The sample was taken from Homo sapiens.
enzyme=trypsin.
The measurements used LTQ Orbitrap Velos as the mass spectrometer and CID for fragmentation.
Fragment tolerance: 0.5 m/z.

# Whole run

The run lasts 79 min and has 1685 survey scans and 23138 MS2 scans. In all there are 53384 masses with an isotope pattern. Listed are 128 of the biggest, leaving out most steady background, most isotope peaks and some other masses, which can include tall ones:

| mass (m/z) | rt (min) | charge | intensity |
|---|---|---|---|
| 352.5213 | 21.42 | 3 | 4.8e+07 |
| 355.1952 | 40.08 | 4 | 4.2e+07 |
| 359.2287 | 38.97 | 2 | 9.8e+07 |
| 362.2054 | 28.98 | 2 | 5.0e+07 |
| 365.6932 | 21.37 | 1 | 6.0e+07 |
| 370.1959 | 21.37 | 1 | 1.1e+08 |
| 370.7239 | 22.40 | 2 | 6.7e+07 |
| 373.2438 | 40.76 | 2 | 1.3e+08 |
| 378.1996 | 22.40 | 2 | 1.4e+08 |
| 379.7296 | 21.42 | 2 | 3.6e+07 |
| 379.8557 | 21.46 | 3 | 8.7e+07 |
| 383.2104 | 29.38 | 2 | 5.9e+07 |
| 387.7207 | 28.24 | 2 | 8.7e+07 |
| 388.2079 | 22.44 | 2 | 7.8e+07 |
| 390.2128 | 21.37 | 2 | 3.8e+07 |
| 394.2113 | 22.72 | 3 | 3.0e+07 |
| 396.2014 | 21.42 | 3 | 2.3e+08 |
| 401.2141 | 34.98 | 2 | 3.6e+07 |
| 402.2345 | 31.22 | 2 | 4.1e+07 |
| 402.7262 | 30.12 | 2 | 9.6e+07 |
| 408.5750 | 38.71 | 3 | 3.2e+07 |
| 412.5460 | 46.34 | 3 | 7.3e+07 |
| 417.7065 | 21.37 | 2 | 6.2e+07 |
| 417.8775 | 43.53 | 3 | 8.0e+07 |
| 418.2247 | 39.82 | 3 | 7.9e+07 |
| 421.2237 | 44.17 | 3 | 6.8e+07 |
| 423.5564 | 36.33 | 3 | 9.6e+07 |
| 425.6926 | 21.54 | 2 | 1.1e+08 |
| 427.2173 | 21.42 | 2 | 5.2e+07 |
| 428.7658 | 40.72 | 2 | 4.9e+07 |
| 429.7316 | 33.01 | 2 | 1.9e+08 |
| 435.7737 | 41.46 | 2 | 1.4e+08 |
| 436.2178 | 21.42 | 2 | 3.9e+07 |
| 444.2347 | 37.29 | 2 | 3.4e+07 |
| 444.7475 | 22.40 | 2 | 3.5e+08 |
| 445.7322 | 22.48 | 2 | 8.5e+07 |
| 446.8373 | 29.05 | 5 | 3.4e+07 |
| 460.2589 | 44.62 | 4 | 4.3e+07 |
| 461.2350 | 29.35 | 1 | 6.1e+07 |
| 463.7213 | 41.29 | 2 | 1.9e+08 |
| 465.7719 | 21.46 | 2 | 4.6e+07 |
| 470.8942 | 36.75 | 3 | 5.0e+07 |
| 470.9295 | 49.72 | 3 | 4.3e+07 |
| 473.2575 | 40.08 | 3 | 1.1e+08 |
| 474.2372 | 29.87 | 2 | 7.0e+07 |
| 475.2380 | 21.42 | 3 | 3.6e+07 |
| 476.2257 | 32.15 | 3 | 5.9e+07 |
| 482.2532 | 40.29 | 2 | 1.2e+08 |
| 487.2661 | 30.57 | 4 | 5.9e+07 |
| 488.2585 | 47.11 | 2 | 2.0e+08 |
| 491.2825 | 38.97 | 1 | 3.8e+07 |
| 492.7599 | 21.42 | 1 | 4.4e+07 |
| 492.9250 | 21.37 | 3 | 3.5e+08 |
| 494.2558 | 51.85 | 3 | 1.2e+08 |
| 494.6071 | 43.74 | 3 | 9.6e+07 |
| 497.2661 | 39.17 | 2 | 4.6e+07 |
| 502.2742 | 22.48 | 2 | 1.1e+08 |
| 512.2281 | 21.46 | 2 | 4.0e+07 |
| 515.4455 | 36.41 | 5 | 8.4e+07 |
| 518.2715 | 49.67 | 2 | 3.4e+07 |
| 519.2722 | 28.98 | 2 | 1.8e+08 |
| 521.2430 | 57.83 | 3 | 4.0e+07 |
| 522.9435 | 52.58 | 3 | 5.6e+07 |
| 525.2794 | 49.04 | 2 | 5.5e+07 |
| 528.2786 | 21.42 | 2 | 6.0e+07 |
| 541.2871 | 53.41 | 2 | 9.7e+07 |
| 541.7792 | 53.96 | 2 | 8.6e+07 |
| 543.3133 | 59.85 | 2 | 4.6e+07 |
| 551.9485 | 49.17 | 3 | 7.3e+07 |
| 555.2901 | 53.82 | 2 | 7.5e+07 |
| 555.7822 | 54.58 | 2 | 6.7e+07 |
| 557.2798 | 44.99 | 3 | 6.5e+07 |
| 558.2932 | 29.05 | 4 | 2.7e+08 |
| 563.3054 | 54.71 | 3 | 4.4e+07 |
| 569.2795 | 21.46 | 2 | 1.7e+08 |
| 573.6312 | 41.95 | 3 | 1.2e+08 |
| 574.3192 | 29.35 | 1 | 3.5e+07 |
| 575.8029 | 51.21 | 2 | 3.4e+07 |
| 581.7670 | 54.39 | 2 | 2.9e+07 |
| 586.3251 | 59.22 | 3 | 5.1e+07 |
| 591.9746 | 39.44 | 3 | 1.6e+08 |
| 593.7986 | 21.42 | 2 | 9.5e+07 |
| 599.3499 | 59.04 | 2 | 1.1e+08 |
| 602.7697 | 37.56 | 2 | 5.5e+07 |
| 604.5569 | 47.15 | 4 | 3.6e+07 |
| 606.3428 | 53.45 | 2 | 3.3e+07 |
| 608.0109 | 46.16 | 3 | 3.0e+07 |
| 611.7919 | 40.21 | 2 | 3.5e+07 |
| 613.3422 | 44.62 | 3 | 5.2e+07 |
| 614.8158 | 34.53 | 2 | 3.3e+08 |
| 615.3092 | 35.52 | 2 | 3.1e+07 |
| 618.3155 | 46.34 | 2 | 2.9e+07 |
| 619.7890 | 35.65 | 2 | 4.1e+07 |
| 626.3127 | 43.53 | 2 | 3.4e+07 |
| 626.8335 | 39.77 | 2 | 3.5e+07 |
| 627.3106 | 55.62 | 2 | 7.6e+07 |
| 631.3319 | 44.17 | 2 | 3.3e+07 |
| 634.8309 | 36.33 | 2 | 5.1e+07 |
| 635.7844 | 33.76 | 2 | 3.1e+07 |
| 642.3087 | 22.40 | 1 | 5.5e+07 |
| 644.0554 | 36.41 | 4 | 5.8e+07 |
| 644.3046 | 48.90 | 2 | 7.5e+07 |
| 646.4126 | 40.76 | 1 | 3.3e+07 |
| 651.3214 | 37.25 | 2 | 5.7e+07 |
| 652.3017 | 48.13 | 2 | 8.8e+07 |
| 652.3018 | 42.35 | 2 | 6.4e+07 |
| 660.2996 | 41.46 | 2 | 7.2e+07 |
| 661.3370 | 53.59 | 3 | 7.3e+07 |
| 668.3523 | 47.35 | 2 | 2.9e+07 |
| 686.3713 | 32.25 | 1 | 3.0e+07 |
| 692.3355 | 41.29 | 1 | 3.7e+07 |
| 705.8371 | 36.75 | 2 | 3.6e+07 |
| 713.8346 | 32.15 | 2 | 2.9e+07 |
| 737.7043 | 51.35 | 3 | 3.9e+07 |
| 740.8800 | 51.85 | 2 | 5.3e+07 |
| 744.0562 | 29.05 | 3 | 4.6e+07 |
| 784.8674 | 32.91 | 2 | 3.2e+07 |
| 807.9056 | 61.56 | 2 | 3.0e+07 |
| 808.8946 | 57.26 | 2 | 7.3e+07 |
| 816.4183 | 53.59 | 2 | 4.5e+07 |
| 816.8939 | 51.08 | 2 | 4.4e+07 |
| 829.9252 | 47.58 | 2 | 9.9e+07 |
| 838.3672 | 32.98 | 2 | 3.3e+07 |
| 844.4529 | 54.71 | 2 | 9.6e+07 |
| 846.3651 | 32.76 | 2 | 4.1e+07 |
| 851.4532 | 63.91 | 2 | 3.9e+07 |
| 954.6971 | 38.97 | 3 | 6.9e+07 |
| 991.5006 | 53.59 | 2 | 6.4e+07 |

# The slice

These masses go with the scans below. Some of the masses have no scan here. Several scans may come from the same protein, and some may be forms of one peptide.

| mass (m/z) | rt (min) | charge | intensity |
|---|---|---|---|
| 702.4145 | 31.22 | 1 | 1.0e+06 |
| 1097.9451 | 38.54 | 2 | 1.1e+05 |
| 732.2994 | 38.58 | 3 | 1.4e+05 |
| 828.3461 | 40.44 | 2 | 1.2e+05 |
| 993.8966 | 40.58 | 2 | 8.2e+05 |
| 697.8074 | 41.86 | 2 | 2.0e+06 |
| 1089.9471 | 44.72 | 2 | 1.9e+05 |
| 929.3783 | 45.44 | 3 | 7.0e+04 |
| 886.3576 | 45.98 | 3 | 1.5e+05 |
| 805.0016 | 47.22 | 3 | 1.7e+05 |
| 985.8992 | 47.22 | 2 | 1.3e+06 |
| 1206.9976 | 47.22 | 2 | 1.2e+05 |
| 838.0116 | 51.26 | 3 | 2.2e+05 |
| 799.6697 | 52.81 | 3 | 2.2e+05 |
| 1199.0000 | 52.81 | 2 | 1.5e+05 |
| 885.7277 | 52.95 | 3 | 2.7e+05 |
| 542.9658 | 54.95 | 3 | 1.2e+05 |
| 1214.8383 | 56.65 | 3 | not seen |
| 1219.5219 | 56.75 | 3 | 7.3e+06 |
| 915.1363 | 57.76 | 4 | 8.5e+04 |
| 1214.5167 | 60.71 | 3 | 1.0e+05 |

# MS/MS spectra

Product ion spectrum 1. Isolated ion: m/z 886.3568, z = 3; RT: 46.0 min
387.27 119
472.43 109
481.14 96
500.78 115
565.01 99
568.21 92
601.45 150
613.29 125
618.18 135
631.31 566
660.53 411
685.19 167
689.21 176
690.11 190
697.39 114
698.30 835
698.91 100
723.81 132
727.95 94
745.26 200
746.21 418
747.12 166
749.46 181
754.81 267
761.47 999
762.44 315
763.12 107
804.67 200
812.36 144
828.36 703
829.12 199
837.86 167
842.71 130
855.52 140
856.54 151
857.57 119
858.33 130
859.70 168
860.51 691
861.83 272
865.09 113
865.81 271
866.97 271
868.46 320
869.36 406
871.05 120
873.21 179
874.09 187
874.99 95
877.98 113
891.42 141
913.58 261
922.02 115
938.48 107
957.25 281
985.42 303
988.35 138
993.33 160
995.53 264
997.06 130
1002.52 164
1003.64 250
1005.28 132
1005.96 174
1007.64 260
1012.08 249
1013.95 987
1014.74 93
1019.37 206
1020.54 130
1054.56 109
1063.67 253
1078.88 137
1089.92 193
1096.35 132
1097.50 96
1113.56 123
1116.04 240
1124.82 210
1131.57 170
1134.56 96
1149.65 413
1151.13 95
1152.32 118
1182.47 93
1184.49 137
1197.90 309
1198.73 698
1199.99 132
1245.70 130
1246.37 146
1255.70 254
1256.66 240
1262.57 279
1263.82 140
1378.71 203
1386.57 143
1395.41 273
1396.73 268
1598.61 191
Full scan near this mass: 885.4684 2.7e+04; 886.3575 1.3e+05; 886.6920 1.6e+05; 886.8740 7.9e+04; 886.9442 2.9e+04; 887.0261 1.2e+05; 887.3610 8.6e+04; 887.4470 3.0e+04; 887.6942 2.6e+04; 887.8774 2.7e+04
Ranked matches: {"TGDEEVNQEFINM[Oxidation]NESDAHAFDE": 0.99}
Source protein: Myeloid leukemia factor 1 (MLF1, P58340)
Marked peaks: 481.14 (y4), 613.29 (b6-H2O), 618.18 (y5), 631.31 (b6), 689.21 (y6 or b12²⁺), 698.30 (y12²⁺), 745.26 (b7), 754.81 (y13²⁺), 828.36 (y14²⁺), 891.42 (y8), 957.25 (y16²⁺), 1002.52 (b9), 1013.95 (y17²⁺), 1063.67 (y18²⁺), 1124.82 (b20²⁺), 1131.57 (b10-H2O), 1134.56 (y10), 1149.65 (b10), 1197.90 (b21²⁺), 1255.70 (b22²⁺), 1262.57 (b11), 1395.41 (y12)

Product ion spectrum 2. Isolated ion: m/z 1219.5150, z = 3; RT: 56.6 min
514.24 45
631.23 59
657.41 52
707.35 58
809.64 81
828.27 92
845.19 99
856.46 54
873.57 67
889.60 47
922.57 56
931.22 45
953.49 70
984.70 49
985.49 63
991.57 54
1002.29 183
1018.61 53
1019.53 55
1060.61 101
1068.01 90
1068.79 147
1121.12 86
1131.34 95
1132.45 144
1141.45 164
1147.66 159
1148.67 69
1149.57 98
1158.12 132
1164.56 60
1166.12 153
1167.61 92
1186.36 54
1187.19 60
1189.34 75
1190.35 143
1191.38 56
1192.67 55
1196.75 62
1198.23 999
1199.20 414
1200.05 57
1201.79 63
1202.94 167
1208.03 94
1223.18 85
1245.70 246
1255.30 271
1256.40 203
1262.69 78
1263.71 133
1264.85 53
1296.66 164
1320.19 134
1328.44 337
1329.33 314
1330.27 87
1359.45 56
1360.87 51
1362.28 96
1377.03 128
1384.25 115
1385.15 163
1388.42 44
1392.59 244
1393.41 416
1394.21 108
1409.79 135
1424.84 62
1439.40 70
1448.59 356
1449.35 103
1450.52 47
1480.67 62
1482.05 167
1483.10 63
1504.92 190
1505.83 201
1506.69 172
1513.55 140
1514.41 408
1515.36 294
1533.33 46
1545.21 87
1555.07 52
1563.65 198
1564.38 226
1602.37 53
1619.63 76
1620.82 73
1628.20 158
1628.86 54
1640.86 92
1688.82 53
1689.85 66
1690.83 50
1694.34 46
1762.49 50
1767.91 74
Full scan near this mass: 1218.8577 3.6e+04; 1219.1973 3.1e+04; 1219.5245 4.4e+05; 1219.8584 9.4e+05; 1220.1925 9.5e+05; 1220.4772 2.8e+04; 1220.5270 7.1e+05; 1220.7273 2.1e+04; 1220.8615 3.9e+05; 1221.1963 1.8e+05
Compared with scan 1, the neutral mass is about 999.47 Da heavier. The peaks in common include that scan's b6, b9 and b10. Shifted by that mass, divided by the ion's charge: that scan's y4 to 1480.67 (y12 here), y14²⁺ to 1328.44 (y22²⁺ here), y17²⁺ to 1513.55 (y25²⁺ here), y18²⁺ to 1563.65 (y26²⁺ here).
Ranked matches: {"TGDEEVNQEFINM[Oxidation]NESDAHAFDEEWQSEVLK": 0.99}
Source protein: Myeloid leukemia factor 1 (MLF1, P58340)
Marked peaks: 514.24 (b5-H2O), 631.23 (b6), 809.64 (y13²⁺), 889.60 (y7), 1002.29 (b9), 1018.61 (y8), 1141.45 (y19²⁺), 1147.66 (y9), 1148.67 (y9 iso1), 1149.57 (b10), 1198.23 (y20²⁺ or b21²⁺), 1320.19 (b23²⁺), 1328.44 (y22²⁺), 1392.59 (y23²⁺ or y11-NH3), 1409.79 (y11), 1480.67 (y12), 1513.55 (y25²⁺), 1563.65 (y26²⁺), 1619.63 (b14-H2O), 1620.82 (b14-H2O iso1), 1628.20 (y27²⁺), 1640.86 (b28-H2O²⁺), 1688.82 (y14), 1689.85 (y14 iso1)

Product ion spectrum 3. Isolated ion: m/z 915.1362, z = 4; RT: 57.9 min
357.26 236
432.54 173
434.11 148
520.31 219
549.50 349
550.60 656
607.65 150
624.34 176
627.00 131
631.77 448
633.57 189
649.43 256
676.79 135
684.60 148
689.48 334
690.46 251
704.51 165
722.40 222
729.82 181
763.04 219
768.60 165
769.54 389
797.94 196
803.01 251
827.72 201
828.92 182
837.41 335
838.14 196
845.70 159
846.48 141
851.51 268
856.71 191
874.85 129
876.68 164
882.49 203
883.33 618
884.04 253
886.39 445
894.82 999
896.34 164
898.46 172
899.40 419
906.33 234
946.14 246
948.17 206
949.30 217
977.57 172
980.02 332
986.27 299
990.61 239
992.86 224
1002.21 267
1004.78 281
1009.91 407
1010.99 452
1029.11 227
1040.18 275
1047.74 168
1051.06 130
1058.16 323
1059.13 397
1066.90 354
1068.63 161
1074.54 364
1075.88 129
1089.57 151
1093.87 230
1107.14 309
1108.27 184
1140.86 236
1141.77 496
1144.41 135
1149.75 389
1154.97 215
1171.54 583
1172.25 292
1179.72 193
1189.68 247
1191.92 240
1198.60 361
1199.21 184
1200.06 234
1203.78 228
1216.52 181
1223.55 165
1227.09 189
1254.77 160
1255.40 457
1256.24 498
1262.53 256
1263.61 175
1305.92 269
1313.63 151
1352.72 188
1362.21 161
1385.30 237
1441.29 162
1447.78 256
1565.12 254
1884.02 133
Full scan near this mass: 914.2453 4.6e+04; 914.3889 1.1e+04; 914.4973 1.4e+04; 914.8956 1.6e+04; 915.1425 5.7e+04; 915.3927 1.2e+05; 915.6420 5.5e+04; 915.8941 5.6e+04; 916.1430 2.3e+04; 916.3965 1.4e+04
Ranked matches: {"TGDEEVNQEFINM[Oxidation]NESDAHAFDEEWQ[Deamidated]SEVLK": 0.40, "other": 0.60}
Source protein: Myeloid leukemia factor 1 (MLF1, P58340), if the peptide is right
Marked peaks: 704.51 (y6), 837.41 (y21³⁺), 884.04 (b15²⁺), 886.39 (y22³⁺), 1002.21 (b9 or y17-H2O²⁺), 1009.91 (y25³⁺), 1010.99 (y17²⁺), 1141.77 (y19²⁺), 1198.60 (y20²⁺), 1255.40 (y21²⁺ or b22²⁺), 1262.53 (b11)

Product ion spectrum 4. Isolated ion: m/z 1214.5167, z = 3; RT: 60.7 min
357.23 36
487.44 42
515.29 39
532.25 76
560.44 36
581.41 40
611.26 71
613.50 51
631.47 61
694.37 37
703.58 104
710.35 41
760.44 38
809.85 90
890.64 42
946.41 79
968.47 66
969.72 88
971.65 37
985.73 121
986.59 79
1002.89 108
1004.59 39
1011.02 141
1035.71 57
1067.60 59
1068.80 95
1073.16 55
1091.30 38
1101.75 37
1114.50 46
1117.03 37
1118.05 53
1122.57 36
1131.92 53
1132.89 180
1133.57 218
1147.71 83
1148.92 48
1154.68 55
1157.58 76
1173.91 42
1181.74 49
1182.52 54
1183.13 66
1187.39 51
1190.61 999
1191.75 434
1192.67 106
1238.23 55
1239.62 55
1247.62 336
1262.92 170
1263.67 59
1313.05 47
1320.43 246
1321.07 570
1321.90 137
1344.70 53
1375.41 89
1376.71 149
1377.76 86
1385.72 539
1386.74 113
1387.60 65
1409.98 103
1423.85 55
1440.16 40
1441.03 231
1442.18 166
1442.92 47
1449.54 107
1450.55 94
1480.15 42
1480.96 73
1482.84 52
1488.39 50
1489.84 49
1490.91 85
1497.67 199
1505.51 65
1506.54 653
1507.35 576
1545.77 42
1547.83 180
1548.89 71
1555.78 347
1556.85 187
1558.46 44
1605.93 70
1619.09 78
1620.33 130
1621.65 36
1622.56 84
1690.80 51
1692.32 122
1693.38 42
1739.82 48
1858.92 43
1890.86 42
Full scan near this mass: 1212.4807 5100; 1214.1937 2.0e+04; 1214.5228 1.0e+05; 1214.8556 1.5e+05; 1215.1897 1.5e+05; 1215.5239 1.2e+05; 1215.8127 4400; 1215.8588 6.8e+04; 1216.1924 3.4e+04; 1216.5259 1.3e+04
Ranked matches: {"TGDEEVNQEFINMNESDAHAFDEEWQ[Deamidated]SEVLK": 0.20, "TGDEEVNQEFIN[Deamidated]MNESDAHAFDEEWQSEVLK": 0.15, "TGDEEVN[Deamidated]QEFINMNESDAHAFDEEWQSEVLK": 0.15, "TGDEEVNQ[Deamidated]EFINMNESDAHAFDEEWQSEVLK": 0.10, "other": 0.40}
Source protein: Myeloid leukemia factor 1 (MLF1, P58340), if the peptide is right
Marked peaks (first sequence): 532.25 (b5), 613.50 (b6-H2O), 631.47 (b6), 890.64 (y7), 1011.02 (y17²⁺), 1133.57 (y19²⁺), 1262.92 (b11), 1321.07 (y22²⁺), 1376.71 (b12 or b24²⁺), 1449.54 (y24²⁺), 1489.84 (b13-H2O), 1490.91 (b13-NH3), 1506.54 (y25²⁺), 1555.78 (y26²⁺), 1619.09 (y13), 1620.33 (y27²⁺)

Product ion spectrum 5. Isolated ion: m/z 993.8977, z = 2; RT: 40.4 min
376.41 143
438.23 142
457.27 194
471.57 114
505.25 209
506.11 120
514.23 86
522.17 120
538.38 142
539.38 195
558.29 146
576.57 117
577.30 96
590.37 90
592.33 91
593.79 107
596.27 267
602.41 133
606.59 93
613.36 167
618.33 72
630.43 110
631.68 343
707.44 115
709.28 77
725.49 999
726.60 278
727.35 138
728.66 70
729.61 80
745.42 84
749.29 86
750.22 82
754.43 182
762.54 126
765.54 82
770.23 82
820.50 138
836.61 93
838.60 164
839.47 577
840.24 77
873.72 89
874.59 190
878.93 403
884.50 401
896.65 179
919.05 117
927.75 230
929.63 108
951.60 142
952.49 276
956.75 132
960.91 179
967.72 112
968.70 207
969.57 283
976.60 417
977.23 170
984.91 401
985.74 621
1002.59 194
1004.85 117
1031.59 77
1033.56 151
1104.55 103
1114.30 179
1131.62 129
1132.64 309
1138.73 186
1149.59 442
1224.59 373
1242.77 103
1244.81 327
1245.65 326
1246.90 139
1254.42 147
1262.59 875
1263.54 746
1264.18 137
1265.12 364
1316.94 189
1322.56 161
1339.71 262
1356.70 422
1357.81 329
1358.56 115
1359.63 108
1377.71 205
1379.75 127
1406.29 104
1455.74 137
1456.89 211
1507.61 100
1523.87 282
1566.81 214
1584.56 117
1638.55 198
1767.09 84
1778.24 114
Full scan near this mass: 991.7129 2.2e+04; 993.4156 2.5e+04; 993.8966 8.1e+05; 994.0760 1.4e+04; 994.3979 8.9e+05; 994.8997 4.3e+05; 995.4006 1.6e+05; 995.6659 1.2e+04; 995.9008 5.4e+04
Relative to scan 1, the neutral mass is about 670.27 Da lighter. The peaks in common include scan 1's b6, b7, b9, b10 and b11. Shifted by that mass: scan 1's y12 to 725.49 (y6 here).
Ranked matches: {"TGDEEVNQEFINM[Oxidation]NESD": 0.99}
Source protein: Myeloid leukemia factor 1 (MLF1, P58340)
Marked peaks: 514.23 (b5-H2O), 613.36 (b6-H2O), 631.68 (b6), 707.44 (y6-H2O), 725.49 (y6), 726.60 (y6 iso1), 727.35 (b7-H2O), 728.66 (b7-NH3), 745.42 (b7), 820.50 (y7-H2O), 838.60 (y7), 873.72 (b8), 984.91 (precursor-H2O²⁺), 1002.59 (b9), 1131.62 (b10-H2O), 1132.64 (b10-NH3), 1149.59 (b10), 1242.77 (y10), 1244.81 (b11-H2O), 1262.59 (b11), 1263.54 (b11 iso1), 1339.71 (y11-NH3), 1356.70 (y11), 1357.81 (y11 iso1), 1455.74 (y12), 1523.87 (b13), 1566.81 (y13-H2O), 1767.09 (b15)

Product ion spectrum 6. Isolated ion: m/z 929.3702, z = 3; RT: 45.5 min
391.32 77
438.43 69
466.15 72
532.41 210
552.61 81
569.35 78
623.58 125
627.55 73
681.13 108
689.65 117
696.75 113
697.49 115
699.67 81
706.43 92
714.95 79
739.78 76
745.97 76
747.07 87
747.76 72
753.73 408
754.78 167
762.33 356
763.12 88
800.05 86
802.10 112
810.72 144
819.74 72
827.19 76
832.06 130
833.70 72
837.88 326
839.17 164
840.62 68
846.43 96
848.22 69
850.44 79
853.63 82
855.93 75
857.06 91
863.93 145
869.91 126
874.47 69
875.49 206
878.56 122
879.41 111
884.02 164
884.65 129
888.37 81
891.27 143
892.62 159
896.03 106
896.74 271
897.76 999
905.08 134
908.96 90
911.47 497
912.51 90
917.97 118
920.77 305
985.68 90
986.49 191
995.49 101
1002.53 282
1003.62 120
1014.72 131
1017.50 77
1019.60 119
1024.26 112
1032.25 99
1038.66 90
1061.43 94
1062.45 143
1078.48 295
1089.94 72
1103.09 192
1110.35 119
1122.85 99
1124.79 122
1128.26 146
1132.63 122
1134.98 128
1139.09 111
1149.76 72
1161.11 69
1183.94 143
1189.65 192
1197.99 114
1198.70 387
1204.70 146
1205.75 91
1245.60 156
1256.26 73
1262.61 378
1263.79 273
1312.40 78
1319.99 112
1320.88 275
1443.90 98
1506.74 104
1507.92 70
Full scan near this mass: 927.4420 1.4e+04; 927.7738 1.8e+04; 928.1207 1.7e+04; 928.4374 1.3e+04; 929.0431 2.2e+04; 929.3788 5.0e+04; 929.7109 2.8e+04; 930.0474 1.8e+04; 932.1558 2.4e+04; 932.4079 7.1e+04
Compared with scan 1, this peptide measures about 129.04 Da heavier. The peaks in common include scan 1's b9, b11, b20²⁺ and b21²⁺. Shifted by that mass, divided by the ion's charge: that scan's y17²⁺ to 1078.48 (y18²⁺ here), y18²⁺ to 1128.26 (y19²⁺ here).
Ranked matches: {"TGDEEVNQEFINM[Oxidation]NESDAHAFDEE": 0.80, "other": 0.20}
Source protein: Myeloid leukemia factor 1 (MLF1, P58340), if the peptide is right
Marked peaks: 532.41 (b5), 753.73 (b13-H2O²⁺), 762.33 (b13²⁺), 884.02 (b15²⁺ or y15-H2O²⁺), 1002.53 (b9), 1003.62 (b9 iso1), 1078.48 (y18²⁺), 1124.79 (b20²⁺), 1128.26 (y19²⁺), 1197.99 (b21²⁺), 1245.60 (y11-H2O or b11-NH3), 1262.61 (b11)

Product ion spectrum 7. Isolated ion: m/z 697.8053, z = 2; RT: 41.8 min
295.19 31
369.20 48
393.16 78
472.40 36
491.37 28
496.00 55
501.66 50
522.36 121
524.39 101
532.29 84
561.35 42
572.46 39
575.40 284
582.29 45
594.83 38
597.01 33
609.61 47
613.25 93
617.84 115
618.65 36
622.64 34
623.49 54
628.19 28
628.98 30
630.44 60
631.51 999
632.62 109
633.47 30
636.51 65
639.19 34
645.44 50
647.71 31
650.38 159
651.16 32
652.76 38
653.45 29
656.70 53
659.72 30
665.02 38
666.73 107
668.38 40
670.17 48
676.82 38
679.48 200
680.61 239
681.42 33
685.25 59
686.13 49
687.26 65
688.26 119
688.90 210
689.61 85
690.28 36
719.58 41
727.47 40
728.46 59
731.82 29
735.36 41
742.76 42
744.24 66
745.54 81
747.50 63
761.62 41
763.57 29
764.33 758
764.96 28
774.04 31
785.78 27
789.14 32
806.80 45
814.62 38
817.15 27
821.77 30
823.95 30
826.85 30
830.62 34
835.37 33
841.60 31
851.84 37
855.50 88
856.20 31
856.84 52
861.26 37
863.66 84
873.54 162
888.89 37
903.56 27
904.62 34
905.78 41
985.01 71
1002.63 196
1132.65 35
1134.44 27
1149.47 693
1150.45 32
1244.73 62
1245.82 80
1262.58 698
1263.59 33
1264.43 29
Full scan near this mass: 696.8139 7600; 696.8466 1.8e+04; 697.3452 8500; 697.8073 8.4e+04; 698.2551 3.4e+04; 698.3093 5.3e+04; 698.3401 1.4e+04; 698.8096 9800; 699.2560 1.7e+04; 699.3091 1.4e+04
Against scan 5, the neutral mass is about 592.18 Da lighter. The peaks in common include scan 5's b6, b7, b8, b9, b10 and b11. Moved by the same mass: scan 5's y10 to 650.38 (y5 here), y11 to 764.33 (y6 here), y12 to 863.66 (y7 here).
Ranked matches: {"TGDEEVNQEFIN": 0.99}
Source protein: Myeloid leukemia factor 1 (MLF1, P58340)
Marked peaks: 522.36 (y4), 532.29 (b5), 613.25 (b6-H2O), 631.51 (b6), 632.62 (b6 iso1), 650.38 (y5), 688.90 (precursor-H2O²⁺), 727.47 (b7-H2O), 728.46 (b7-NH3), 745.54 (b7), 764.33 (y6), 855.50 (b8-H2O), 863.66 (y7), 873.54 (b8), 1002.63 (b9), 1149.47 (b10), 1150.45 (b10 iso1), 1244.73 (b11-H2O), 1245.82 (b11-NH3), 1262.58 (b11), 1263.59 (b11 iso1)

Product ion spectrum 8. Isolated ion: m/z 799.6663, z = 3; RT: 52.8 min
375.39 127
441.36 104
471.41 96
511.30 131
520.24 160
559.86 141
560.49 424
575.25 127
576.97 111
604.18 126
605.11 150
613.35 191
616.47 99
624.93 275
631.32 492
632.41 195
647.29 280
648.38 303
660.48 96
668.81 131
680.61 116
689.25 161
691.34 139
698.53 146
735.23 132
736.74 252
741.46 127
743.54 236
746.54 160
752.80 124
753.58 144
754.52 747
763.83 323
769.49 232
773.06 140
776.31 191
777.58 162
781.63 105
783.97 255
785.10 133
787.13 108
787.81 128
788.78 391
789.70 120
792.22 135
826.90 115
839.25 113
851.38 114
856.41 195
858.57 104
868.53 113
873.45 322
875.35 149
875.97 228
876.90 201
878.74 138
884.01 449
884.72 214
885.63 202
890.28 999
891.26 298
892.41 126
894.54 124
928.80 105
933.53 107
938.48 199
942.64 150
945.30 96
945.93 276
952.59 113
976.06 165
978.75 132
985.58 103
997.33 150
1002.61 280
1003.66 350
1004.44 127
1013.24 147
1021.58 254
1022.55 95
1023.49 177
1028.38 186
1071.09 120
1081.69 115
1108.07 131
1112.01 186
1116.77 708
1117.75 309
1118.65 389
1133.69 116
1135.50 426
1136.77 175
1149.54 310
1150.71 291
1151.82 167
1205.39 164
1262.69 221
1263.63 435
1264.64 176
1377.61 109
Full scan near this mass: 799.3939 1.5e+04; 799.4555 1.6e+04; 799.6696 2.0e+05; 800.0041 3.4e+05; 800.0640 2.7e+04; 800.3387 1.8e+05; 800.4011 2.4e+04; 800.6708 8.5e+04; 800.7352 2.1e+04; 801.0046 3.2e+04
Relative to scan 7, the neutral mass is about 1002.38 Da heavier. The peaks in common include that scan's b6, b8, b10 and b11.
Ranked matches: {"TGDEEVNQEFINMNESDAHAF": 0.99}
Source protein: Myeloid leukemia factor 1 (MLF1, P58340)
Marked peaks: 560.49 (y5), 575.25 (b10²⁺), 613.35 (b6-H2O), 624.93 (y11²⁺), 631.32 (b6), 632.41 (b6 iso1), 647.29 (y6), 698.53 (y12²⁺), 754.52 (b13²⁺), 776.31 (y7), 826.90 (y14²⁺), 856.41 (b8-NH3), 873.45 (b8), 875.97 (b15²⁺), 884.01 (y15²⁺), 890.28 (y8), 891.26 (y8 iso1), 933.53 (y16²⁺), 1003.66 (b18-H2O²⁺), 1021.58 (y9), 1022.55 (y9 iso1), 1116.77 (b20²⁺), 1135.50 (y10), 1149.54 (b10), 1262.69 (b11)

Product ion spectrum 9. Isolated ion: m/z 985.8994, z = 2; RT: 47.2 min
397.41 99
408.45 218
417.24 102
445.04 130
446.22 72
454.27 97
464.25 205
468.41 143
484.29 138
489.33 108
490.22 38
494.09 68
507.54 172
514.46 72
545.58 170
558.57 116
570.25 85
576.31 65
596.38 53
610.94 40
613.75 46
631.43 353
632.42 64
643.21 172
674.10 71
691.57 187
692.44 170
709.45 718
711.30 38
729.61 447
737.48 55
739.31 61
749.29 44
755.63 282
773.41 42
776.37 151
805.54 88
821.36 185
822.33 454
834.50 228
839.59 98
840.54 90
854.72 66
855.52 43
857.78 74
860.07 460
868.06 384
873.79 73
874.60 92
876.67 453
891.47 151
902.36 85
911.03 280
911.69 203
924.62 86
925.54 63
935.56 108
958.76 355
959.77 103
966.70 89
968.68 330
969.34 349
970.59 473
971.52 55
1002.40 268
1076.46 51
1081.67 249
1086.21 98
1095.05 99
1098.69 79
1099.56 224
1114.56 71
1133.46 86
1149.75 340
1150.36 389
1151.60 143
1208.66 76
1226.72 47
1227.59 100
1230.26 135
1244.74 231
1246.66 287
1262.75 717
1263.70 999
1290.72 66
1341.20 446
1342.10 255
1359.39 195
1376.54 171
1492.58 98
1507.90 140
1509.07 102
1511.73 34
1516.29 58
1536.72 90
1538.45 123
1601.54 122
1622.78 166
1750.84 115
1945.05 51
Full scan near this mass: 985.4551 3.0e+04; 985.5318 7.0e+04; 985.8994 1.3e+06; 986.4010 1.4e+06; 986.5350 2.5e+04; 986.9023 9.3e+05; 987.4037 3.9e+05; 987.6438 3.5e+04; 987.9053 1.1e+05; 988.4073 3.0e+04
Compared with scan 5, this peptide measures about 16.00 Da lighter. The peaks in common include that scan's b6, b9, b10 and b11. Moved by the same mass: that scan's b13 to 1507.90, b15 to 1750.84, y6 to 709.45, y7 to 822.33, y10 to 1226.72.
Ranked matches: {"TGDEEVNQEFINMNESD": 0.99}
Source protein: Myeloid leukemia factor 1 (MLF1, P58340)
Marked peaks: 464.25 (y4), 514.46 (b5-H2O), 631.43 (b6), 632.42 (b6 iso1), 709.45 (y6), 805.54 (y7-NH3), 822.33 (y7), 969.34 (y8), 1002.40 (b9), 1098.69 (y9), 1149.75 (b10), 1208.66 (y10-H2O), 1226.72 (y10), 1244.74 (b11-H2O), 1262.75 (b11), 1507.90 (b13), 1509.07 (b13 iso1), 1750.84 (b15)

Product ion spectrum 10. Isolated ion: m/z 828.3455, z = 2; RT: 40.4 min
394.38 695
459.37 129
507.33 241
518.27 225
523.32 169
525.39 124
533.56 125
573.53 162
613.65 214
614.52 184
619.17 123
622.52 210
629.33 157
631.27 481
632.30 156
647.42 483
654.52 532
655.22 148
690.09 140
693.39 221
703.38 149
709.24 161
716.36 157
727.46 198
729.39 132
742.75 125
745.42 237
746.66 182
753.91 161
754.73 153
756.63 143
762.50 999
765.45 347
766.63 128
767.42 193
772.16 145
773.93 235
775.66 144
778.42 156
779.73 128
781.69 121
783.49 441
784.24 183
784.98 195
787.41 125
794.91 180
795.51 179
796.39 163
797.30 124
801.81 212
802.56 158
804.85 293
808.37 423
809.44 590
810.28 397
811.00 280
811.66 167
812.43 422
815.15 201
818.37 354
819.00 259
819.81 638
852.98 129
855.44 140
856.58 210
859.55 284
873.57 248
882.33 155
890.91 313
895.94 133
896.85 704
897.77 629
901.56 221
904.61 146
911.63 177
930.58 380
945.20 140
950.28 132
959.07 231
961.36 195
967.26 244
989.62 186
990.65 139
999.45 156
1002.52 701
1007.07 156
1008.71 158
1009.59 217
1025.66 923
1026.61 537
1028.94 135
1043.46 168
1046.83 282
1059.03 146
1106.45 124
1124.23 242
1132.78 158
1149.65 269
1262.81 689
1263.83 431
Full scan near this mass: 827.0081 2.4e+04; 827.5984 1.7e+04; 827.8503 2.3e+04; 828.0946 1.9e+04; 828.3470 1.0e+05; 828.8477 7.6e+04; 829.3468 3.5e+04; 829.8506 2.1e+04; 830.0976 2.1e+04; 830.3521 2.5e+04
Against scan 5, this peptide measures about 331.10 Da lighter. Shared peaks include scan 5's b7, b8, b9, b10 and b11. Shifted by that mass: that scan's y6 to 394.38 (y3 here), y7 to 507.33 (y4 here), y10 to 911.63 (y7 here), y11 to 1025.66 (y8 here).
Ranked matches: {"TGDEEVNQEFINM[Oxidation]N": 0.99}
Source protein: Myeloid leukemia factor 1 (MLF1, P58340)
Marked peaks: 394.38 (y3), 507.33 (y4), 654.52 (y5), 727.46 (b7-H2O), 745.42 (b7), 783.49 (y6), 819.81 (precursor-H2O²⁺), 873.57 (b8), 911.63 (y7), 1002.52 (b9), 1025.66 (y8), 1026.61 (y8 iso1), 1149.65 (b10), 1262.81 (b11), 1263.83 (b11 iso1)

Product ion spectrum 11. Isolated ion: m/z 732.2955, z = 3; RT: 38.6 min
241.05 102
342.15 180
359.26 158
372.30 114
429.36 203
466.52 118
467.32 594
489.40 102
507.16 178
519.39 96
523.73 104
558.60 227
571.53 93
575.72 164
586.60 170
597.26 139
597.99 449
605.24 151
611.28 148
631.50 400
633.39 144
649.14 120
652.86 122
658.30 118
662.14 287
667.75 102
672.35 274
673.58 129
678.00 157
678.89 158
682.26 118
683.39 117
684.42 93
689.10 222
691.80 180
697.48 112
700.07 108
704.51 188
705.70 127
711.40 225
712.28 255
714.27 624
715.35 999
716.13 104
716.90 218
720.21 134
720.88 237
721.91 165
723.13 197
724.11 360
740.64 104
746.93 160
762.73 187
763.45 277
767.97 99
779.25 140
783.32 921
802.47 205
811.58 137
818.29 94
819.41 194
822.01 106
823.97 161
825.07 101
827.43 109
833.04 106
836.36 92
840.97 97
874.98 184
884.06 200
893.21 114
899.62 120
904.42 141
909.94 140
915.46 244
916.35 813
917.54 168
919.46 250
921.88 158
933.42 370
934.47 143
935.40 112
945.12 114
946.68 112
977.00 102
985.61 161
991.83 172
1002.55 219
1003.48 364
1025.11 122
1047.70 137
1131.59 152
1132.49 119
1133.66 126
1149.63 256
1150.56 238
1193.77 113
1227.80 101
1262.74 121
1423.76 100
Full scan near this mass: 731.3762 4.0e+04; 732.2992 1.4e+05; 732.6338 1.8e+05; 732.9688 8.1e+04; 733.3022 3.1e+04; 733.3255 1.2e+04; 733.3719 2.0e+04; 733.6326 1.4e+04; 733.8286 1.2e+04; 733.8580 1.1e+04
Relative to scan 5, the neutral mass is about 208.08 Da heavier. The peaks in common include that scan's b6, b9, b10 and b11. Shifted by that mass: that scan's y6 to 933.42 (y8 here).
Ranked matches: {"TGDEEVNQEFINM[Oxidation]NESDAH": 0.99}
Source protein: Myeloid leukemia factor 1 (MLF1, P58340)
Marked peaks: 342.15 (y3), 429.36 (y4), 467.32 (y8²⁺), 631.50 (b6), 662.14 (y11²⁺), 672.35 (y6), 689.10 (b12²⁺), 762.73 (b13²⁺), 819.41 (y7), 884.06 (b15²⁺), 915.46 (y8-H2O), 933.42 (y8), 934.47 (y8 iso1), 1002.55 (b9), 1047.70 (y18²⁺), 1131.59 (b10-H2O), 1132.49 (b10-H2O iso1), 1149.63 (b10), 1262.74 (b11)

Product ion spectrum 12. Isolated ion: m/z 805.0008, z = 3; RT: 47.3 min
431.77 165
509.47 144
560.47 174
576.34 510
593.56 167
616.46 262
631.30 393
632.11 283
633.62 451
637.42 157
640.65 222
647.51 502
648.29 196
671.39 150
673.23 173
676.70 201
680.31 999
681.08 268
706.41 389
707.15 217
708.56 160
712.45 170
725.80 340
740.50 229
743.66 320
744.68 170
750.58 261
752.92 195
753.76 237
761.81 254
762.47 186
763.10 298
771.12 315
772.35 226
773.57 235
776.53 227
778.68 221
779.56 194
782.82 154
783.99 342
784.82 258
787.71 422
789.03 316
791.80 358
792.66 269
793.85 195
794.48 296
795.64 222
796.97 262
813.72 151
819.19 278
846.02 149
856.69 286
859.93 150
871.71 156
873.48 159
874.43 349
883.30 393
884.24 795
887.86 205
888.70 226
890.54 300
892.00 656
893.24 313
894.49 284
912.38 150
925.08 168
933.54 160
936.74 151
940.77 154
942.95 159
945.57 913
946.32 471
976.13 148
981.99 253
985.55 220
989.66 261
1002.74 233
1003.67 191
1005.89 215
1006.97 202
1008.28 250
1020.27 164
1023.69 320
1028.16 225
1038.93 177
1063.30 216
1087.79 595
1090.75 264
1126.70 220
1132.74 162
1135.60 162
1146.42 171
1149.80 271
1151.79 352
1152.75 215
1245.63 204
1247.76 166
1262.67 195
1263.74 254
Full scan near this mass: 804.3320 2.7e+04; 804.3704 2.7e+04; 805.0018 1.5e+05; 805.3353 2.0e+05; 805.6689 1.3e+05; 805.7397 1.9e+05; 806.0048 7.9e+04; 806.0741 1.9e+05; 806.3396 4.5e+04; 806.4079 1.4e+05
Compared with scan 8, this peptide measures about 16.00 Da heavier. The peaks in common include that scan's b6, b8, b11, y5, y6, y7 and y8. Shifted by that mass, divided by the ion's charge: scan 8's b15²⁺ to 884.24, y10 to 1151.79, y12²⁺ to 706.41, y15²⁺ to 892.00.
Ranked matches: {"TGDEEVNQEFINM[Oxidation]NESDAHAF": 0.99}
Source protein: Myeloid leukemia factor 1 (MLF1, P58340)
Marked peaks: 560.47 (y5), 576.34 (y10²⁺), 631.30 (b6), 647.51 (y6), 706.41 (y12²⁺), 771.12 (y13²⁺), 776.53 (y7), 873.48 (b8), 884.24 (b15²⁺), 890.54 (y8), 892.00 (y15²⁺), 1151.79 (y10), 1152.75 (y10 iso1), 1262.67 (b11)

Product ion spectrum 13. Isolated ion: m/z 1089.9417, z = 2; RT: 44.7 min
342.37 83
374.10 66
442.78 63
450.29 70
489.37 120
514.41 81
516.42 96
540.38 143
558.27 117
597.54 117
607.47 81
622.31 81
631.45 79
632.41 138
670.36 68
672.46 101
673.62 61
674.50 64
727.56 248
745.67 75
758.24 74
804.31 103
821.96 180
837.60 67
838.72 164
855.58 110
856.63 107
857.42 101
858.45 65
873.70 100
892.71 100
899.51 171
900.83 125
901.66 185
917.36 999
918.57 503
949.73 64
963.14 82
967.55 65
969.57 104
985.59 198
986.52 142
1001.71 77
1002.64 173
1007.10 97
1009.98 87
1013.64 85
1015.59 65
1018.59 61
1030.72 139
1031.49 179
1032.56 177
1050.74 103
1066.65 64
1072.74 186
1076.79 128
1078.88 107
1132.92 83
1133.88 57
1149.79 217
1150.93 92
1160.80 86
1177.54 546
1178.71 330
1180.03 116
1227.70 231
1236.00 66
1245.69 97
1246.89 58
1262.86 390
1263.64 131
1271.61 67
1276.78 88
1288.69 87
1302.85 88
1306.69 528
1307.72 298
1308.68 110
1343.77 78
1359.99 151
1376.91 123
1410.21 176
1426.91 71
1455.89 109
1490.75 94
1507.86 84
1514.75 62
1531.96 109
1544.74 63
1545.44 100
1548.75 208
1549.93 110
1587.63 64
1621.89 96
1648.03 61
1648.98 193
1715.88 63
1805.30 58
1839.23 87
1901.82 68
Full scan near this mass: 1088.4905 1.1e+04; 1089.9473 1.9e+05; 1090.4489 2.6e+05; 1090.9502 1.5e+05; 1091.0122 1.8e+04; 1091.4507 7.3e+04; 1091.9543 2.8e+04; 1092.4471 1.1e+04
Relative to scan 11, the neutral mass is about 16.00 Da lighter. Shared peaks include that scan's b6, b9, b10, b11, y3 and y6. Moved by the same mass: that scan's y8 to 917.36.
Ranked matches: {"TGDEEVNQEFINMNESDAH": 0.99}
Source protein: Myeloid leukemia factor 1 (MLF1, P58340)
Marked peaks: 342.37 (y3), 514.41 (b5-H2O), 540.38 (y5-H2O), 558.27 (y5), 631.45 (b6), 672.46 (y6), 727.56 (b7-H2O), 745.67 (b7), 855.58 (b8-H2O), 873.70 (b8), 899.51 (y8-H2O), 917.36 (y8), 985.59 (b9-NH3), 986.52 (b9-NH3 iso1), 1002.64 (b9), 1030.72 (y9 or y18-H2O²⁺), 1149.79 (b10), 1150.93 (b10 iso1), 1177.54 (y10), 1178.71 (y10 iso1), 1245.69 (b11-NH3), 1262.86 (b11), 1288.69 (y11-H2O), 1306.69 (y11), 1307.72 (y11 iso1), 1376.91 (b12), 1490.75 (b13-NH3), 1507.86 (b13), 1548.75 (y13), 1549.93 (y13 iso1), 1621.89 (b14), 1648.03 (y14)

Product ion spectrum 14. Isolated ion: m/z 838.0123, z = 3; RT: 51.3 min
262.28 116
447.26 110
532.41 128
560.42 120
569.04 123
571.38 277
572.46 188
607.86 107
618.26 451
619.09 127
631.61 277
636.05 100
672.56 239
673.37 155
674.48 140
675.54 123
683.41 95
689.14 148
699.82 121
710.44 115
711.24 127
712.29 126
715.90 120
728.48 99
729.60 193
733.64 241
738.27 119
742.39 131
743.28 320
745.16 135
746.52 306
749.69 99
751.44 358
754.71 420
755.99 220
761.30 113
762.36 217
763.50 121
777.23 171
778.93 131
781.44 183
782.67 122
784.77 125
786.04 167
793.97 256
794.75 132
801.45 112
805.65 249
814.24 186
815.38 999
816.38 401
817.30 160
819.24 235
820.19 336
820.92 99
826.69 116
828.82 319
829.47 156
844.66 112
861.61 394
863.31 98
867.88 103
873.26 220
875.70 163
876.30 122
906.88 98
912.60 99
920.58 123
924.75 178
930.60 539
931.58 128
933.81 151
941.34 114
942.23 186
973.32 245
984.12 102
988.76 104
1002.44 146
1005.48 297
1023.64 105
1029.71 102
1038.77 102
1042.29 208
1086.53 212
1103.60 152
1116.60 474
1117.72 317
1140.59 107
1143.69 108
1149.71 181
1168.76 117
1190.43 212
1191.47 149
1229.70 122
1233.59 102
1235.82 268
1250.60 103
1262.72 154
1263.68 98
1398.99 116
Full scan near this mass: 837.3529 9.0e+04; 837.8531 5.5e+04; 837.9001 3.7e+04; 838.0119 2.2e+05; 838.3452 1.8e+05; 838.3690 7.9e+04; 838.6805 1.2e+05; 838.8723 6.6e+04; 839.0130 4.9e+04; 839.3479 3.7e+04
Against scan 8, the neutral mass is about 115.04 Da heavier. The peaks in common include that scan's b11, b13²⁺ and b20²⁺. Moved by the same mass, divided by the ion's charge: that scan's y6 to 762.36 (y7 here), y8 to 1005.48 (y9 here), y10 to 1250.60 (y11 here), y12²⁺ to 755.99 (y13²⁺ here).
Ranked matches: {"TGDEEVNQEFINMNESDAHAFD": 0.99}
Source protein: Myeloid leukemia factor 1 (MLF1, P58340)
Marked peaks: 560.42 (y5), 689.14 (b12²⁺), 754.71 (b13²⁺), 755.99 (y13²⁺), 762.36 (y7), 763.50 (y7 iso1), 820.19 (y14²⁺), 1002.44 (b9), 1005.48 (y9), 1116.60 (b20²⁺), 1250.60 (y11), 1262.72 (b11), 1263.68 (b11 iso1)

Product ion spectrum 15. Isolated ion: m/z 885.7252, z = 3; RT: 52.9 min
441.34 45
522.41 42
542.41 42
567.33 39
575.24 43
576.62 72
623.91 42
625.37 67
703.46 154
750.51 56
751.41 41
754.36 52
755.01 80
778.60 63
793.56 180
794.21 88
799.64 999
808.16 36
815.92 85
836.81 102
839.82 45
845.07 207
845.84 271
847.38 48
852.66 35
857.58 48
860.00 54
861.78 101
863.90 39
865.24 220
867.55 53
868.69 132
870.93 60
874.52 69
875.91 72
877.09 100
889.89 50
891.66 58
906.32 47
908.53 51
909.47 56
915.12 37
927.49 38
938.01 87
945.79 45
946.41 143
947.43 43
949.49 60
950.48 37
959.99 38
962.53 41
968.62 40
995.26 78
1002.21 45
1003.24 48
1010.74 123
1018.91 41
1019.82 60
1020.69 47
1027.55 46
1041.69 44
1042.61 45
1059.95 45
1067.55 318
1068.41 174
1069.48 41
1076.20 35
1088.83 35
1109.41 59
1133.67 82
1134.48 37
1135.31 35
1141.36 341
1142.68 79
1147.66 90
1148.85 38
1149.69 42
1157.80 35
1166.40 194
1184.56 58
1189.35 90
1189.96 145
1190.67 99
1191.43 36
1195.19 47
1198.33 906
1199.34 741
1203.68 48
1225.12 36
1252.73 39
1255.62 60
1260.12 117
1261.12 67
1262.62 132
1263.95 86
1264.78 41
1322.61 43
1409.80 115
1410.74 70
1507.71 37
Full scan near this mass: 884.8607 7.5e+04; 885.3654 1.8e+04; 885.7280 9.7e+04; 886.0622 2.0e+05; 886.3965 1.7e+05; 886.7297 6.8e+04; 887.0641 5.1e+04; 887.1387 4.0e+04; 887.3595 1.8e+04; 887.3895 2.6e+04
Relative to scan 2, this peptide measures about 1001.37 Da lighter. The peaks in common include that scan's y9, y11 and y19²⁺.
Ranked matches: {"FINM[Oxidation]NESDAHAFDEEWQSEVLK": 0.99}
Source protein: Myeloid leukemia factor 1 (MLF1, P58340)
Marked peaks: 522.41 (b4), 623.91 (b11²⁺), 703.46 (y6), 755.01 (b13²⁺), 836.81 (y21³⁺ or y14-NH3²⁺), 845.07 (y14²⁺), 946.41 (y16²⁺), 1010.74 (y17²⁺), 1067.55 (y18²⁺), 1141.36 (y19²⁺), 1147.66 (y9), 1148.85 (y9 iso1), 1198.33 (y20²⁺), 1262.62 (y10), 1409.80 (y11), 1410.74 (y11 iso1)

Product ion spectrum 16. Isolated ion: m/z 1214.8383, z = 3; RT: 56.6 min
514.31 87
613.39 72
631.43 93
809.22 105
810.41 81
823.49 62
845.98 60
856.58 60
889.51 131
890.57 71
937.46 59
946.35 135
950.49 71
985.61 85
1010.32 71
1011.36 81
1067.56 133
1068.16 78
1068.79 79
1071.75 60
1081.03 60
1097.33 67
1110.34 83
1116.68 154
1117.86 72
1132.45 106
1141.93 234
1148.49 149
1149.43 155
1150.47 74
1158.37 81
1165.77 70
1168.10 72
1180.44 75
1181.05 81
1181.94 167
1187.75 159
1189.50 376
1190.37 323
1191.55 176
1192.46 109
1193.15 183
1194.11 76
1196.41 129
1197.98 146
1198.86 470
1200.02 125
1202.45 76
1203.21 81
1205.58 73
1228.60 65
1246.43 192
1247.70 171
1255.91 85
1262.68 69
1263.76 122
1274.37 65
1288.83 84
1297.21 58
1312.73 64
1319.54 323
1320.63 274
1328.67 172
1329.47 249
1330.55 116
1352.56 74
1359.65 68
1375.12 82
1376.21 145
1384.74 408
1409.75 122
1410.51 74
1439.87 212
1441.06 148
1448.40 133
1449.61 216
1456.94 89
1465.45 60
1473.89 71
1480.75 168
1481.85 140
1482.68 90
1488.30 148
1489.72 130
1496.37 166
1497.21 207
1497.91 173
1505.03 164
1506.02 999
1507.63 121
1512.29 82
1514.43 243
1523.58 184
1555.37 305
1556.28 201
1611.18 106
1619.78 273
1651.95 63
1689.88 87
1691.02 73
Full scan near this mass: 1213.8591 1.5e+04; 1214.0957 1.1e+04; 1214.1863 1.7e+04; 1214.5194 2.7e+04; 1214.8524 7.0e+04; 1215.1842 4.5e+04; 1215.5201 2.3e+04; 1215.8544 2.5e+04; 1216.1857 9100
Ranked matches: {"TGDEEVNQEFINMNESDAHAFDEEWQ[Deamidated]SEVLK via the M+1 peak": 0.50, "TGDEEVNQEFINMN[Deamidated]ESDAHAFDEEWQSEVLK via the M+1 peak": 0.10, "TGDEEVNQEFINMN[Deamidated]ESDAHAFDEEWQ[Deamidated]SEVLK": 0.05, "other": 0.35}
Source protein: Myeloid leukemia factor 1 (MLF1, P58340), if the peptide is right
Marked peaks (first sequence): 613.39 (b6-H2O), 631.43 (b6 or y16³⁺), 937.46 (y16-H2O²⁺), 946.35 (y16²⁺), 1011.36 (y17²⁺), 1068.16 (y18²⁺), 1081.03 (b19²⁺), 1116.68 (b20²⁺), 1132.45 (b10-NH3), 1148.49 (y9), 1149.43 (b10), 1150.47 (b10 iso1), 1181.05 (y30³⁺ or b21-H2O²⁺), 1189.50 (b21²⁺), 1262.68 (b11), 1263.76 (y10), 1359.65 (b12-NH3), 1384.74 (y23²⁺), 1449.61 (y24²⁺), 1489.72 (b13-H2O), 1506.02 (y25²⁺), 1507.63 (b13), 1555.37 (y26²⁺), 1689.88 (y14), 1691.02 (y14 iso1)

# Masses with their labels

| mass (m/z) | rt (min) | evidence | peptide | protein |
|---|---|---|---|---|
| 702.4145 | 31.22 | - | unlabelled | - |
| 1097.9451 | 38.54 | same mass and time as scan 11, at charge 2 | TGDEEVNQEFINM[Oxidation]NESDAH | MLF1 |
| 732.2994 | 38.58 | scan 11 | TGDEEVNQEFINM[Oxidation]NESDAH | MLF1 |
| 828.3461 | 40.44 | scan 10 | TGDEEVNQEFINM[Oxidation]N | MLF1 |
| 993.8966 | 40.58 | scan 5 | TGDEEVNQEFINM[Oxidation]NESD | MLF1 |
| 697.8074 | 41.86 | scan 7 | TGDEEVNQEFIN | MLF1 |
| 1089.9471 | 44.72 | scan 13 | TGDEEVNQEFINMNESDAH | MLF1 |
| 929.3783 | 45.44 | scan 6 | TGDEEVNQEFINM[Oxidation]NESDAHAFDEE (uncertain) | MLF1, if the peptide is right |
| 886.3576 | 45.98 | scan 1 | TGDEEVNQEFINM[Oxidation]NESDAHAFDE | MLF1 |
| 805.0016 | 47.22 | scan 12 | TGDEEVNQEFINM[Oxidation]NESDAHAF | MLF1 |
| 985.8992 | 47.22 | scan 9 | TGDEEVNQEFINMNESD | MLF1 |
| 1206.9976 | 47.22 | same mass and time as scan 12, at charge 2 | TGDEEVNQEFINM[Oxidation]NESDAHAF | MLF1 |
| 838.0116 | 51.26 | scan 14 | TGDEEVNQEFINMNESDAHAFD | MLF1 |
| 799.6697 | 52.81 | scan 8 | TGDEEVNQEFINMNESDAHAF | MLF1 |
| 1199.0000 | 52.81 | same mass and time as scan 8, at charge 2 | TGDEEVNQEFINMNESDAHAF | MLF1 |
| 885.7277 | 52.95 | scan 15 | FINM[Oxidation]NESDAHAFDEEWQSEVLK | MLF1 |
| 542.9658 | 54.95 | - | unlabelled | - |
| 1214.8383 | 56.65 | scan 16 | TGDEEVNQEFINMNESDAHAFDEEWQ[Deamidated]SEVLK via the M+1 peak (uncertain) | MLF1, if the peptide is right |
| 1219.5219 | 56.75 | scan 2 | TGDEEVNQEFINM[Oxidation]NESDAHAFDEEWQSEVLK | MLF1 |
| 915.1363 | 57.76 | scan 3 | TGDEEVNQEFINM[Oxidation]NESDAHAFDEEWQ[Deamidated]SEVLK (only a guess) | MLF1, if the peptide is right |
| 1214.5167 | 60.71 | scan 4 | TGDEEVNQEFINMNESDAHAFDEEWQ[Deamidated]SEVLK (only a guess) | MLF1, if the peptide is right |

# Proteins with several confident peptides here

- Scans 1, 2, 5, 7, 8, 9, 10, 11, 12, 13, 14 and 15: 9 peptides of Myeloid leukemia factor 1 (MLF1, P58340). These scans cover residues 175-205 of its 268 residues. Scans 3, 4, 6 and 16 may belong here too.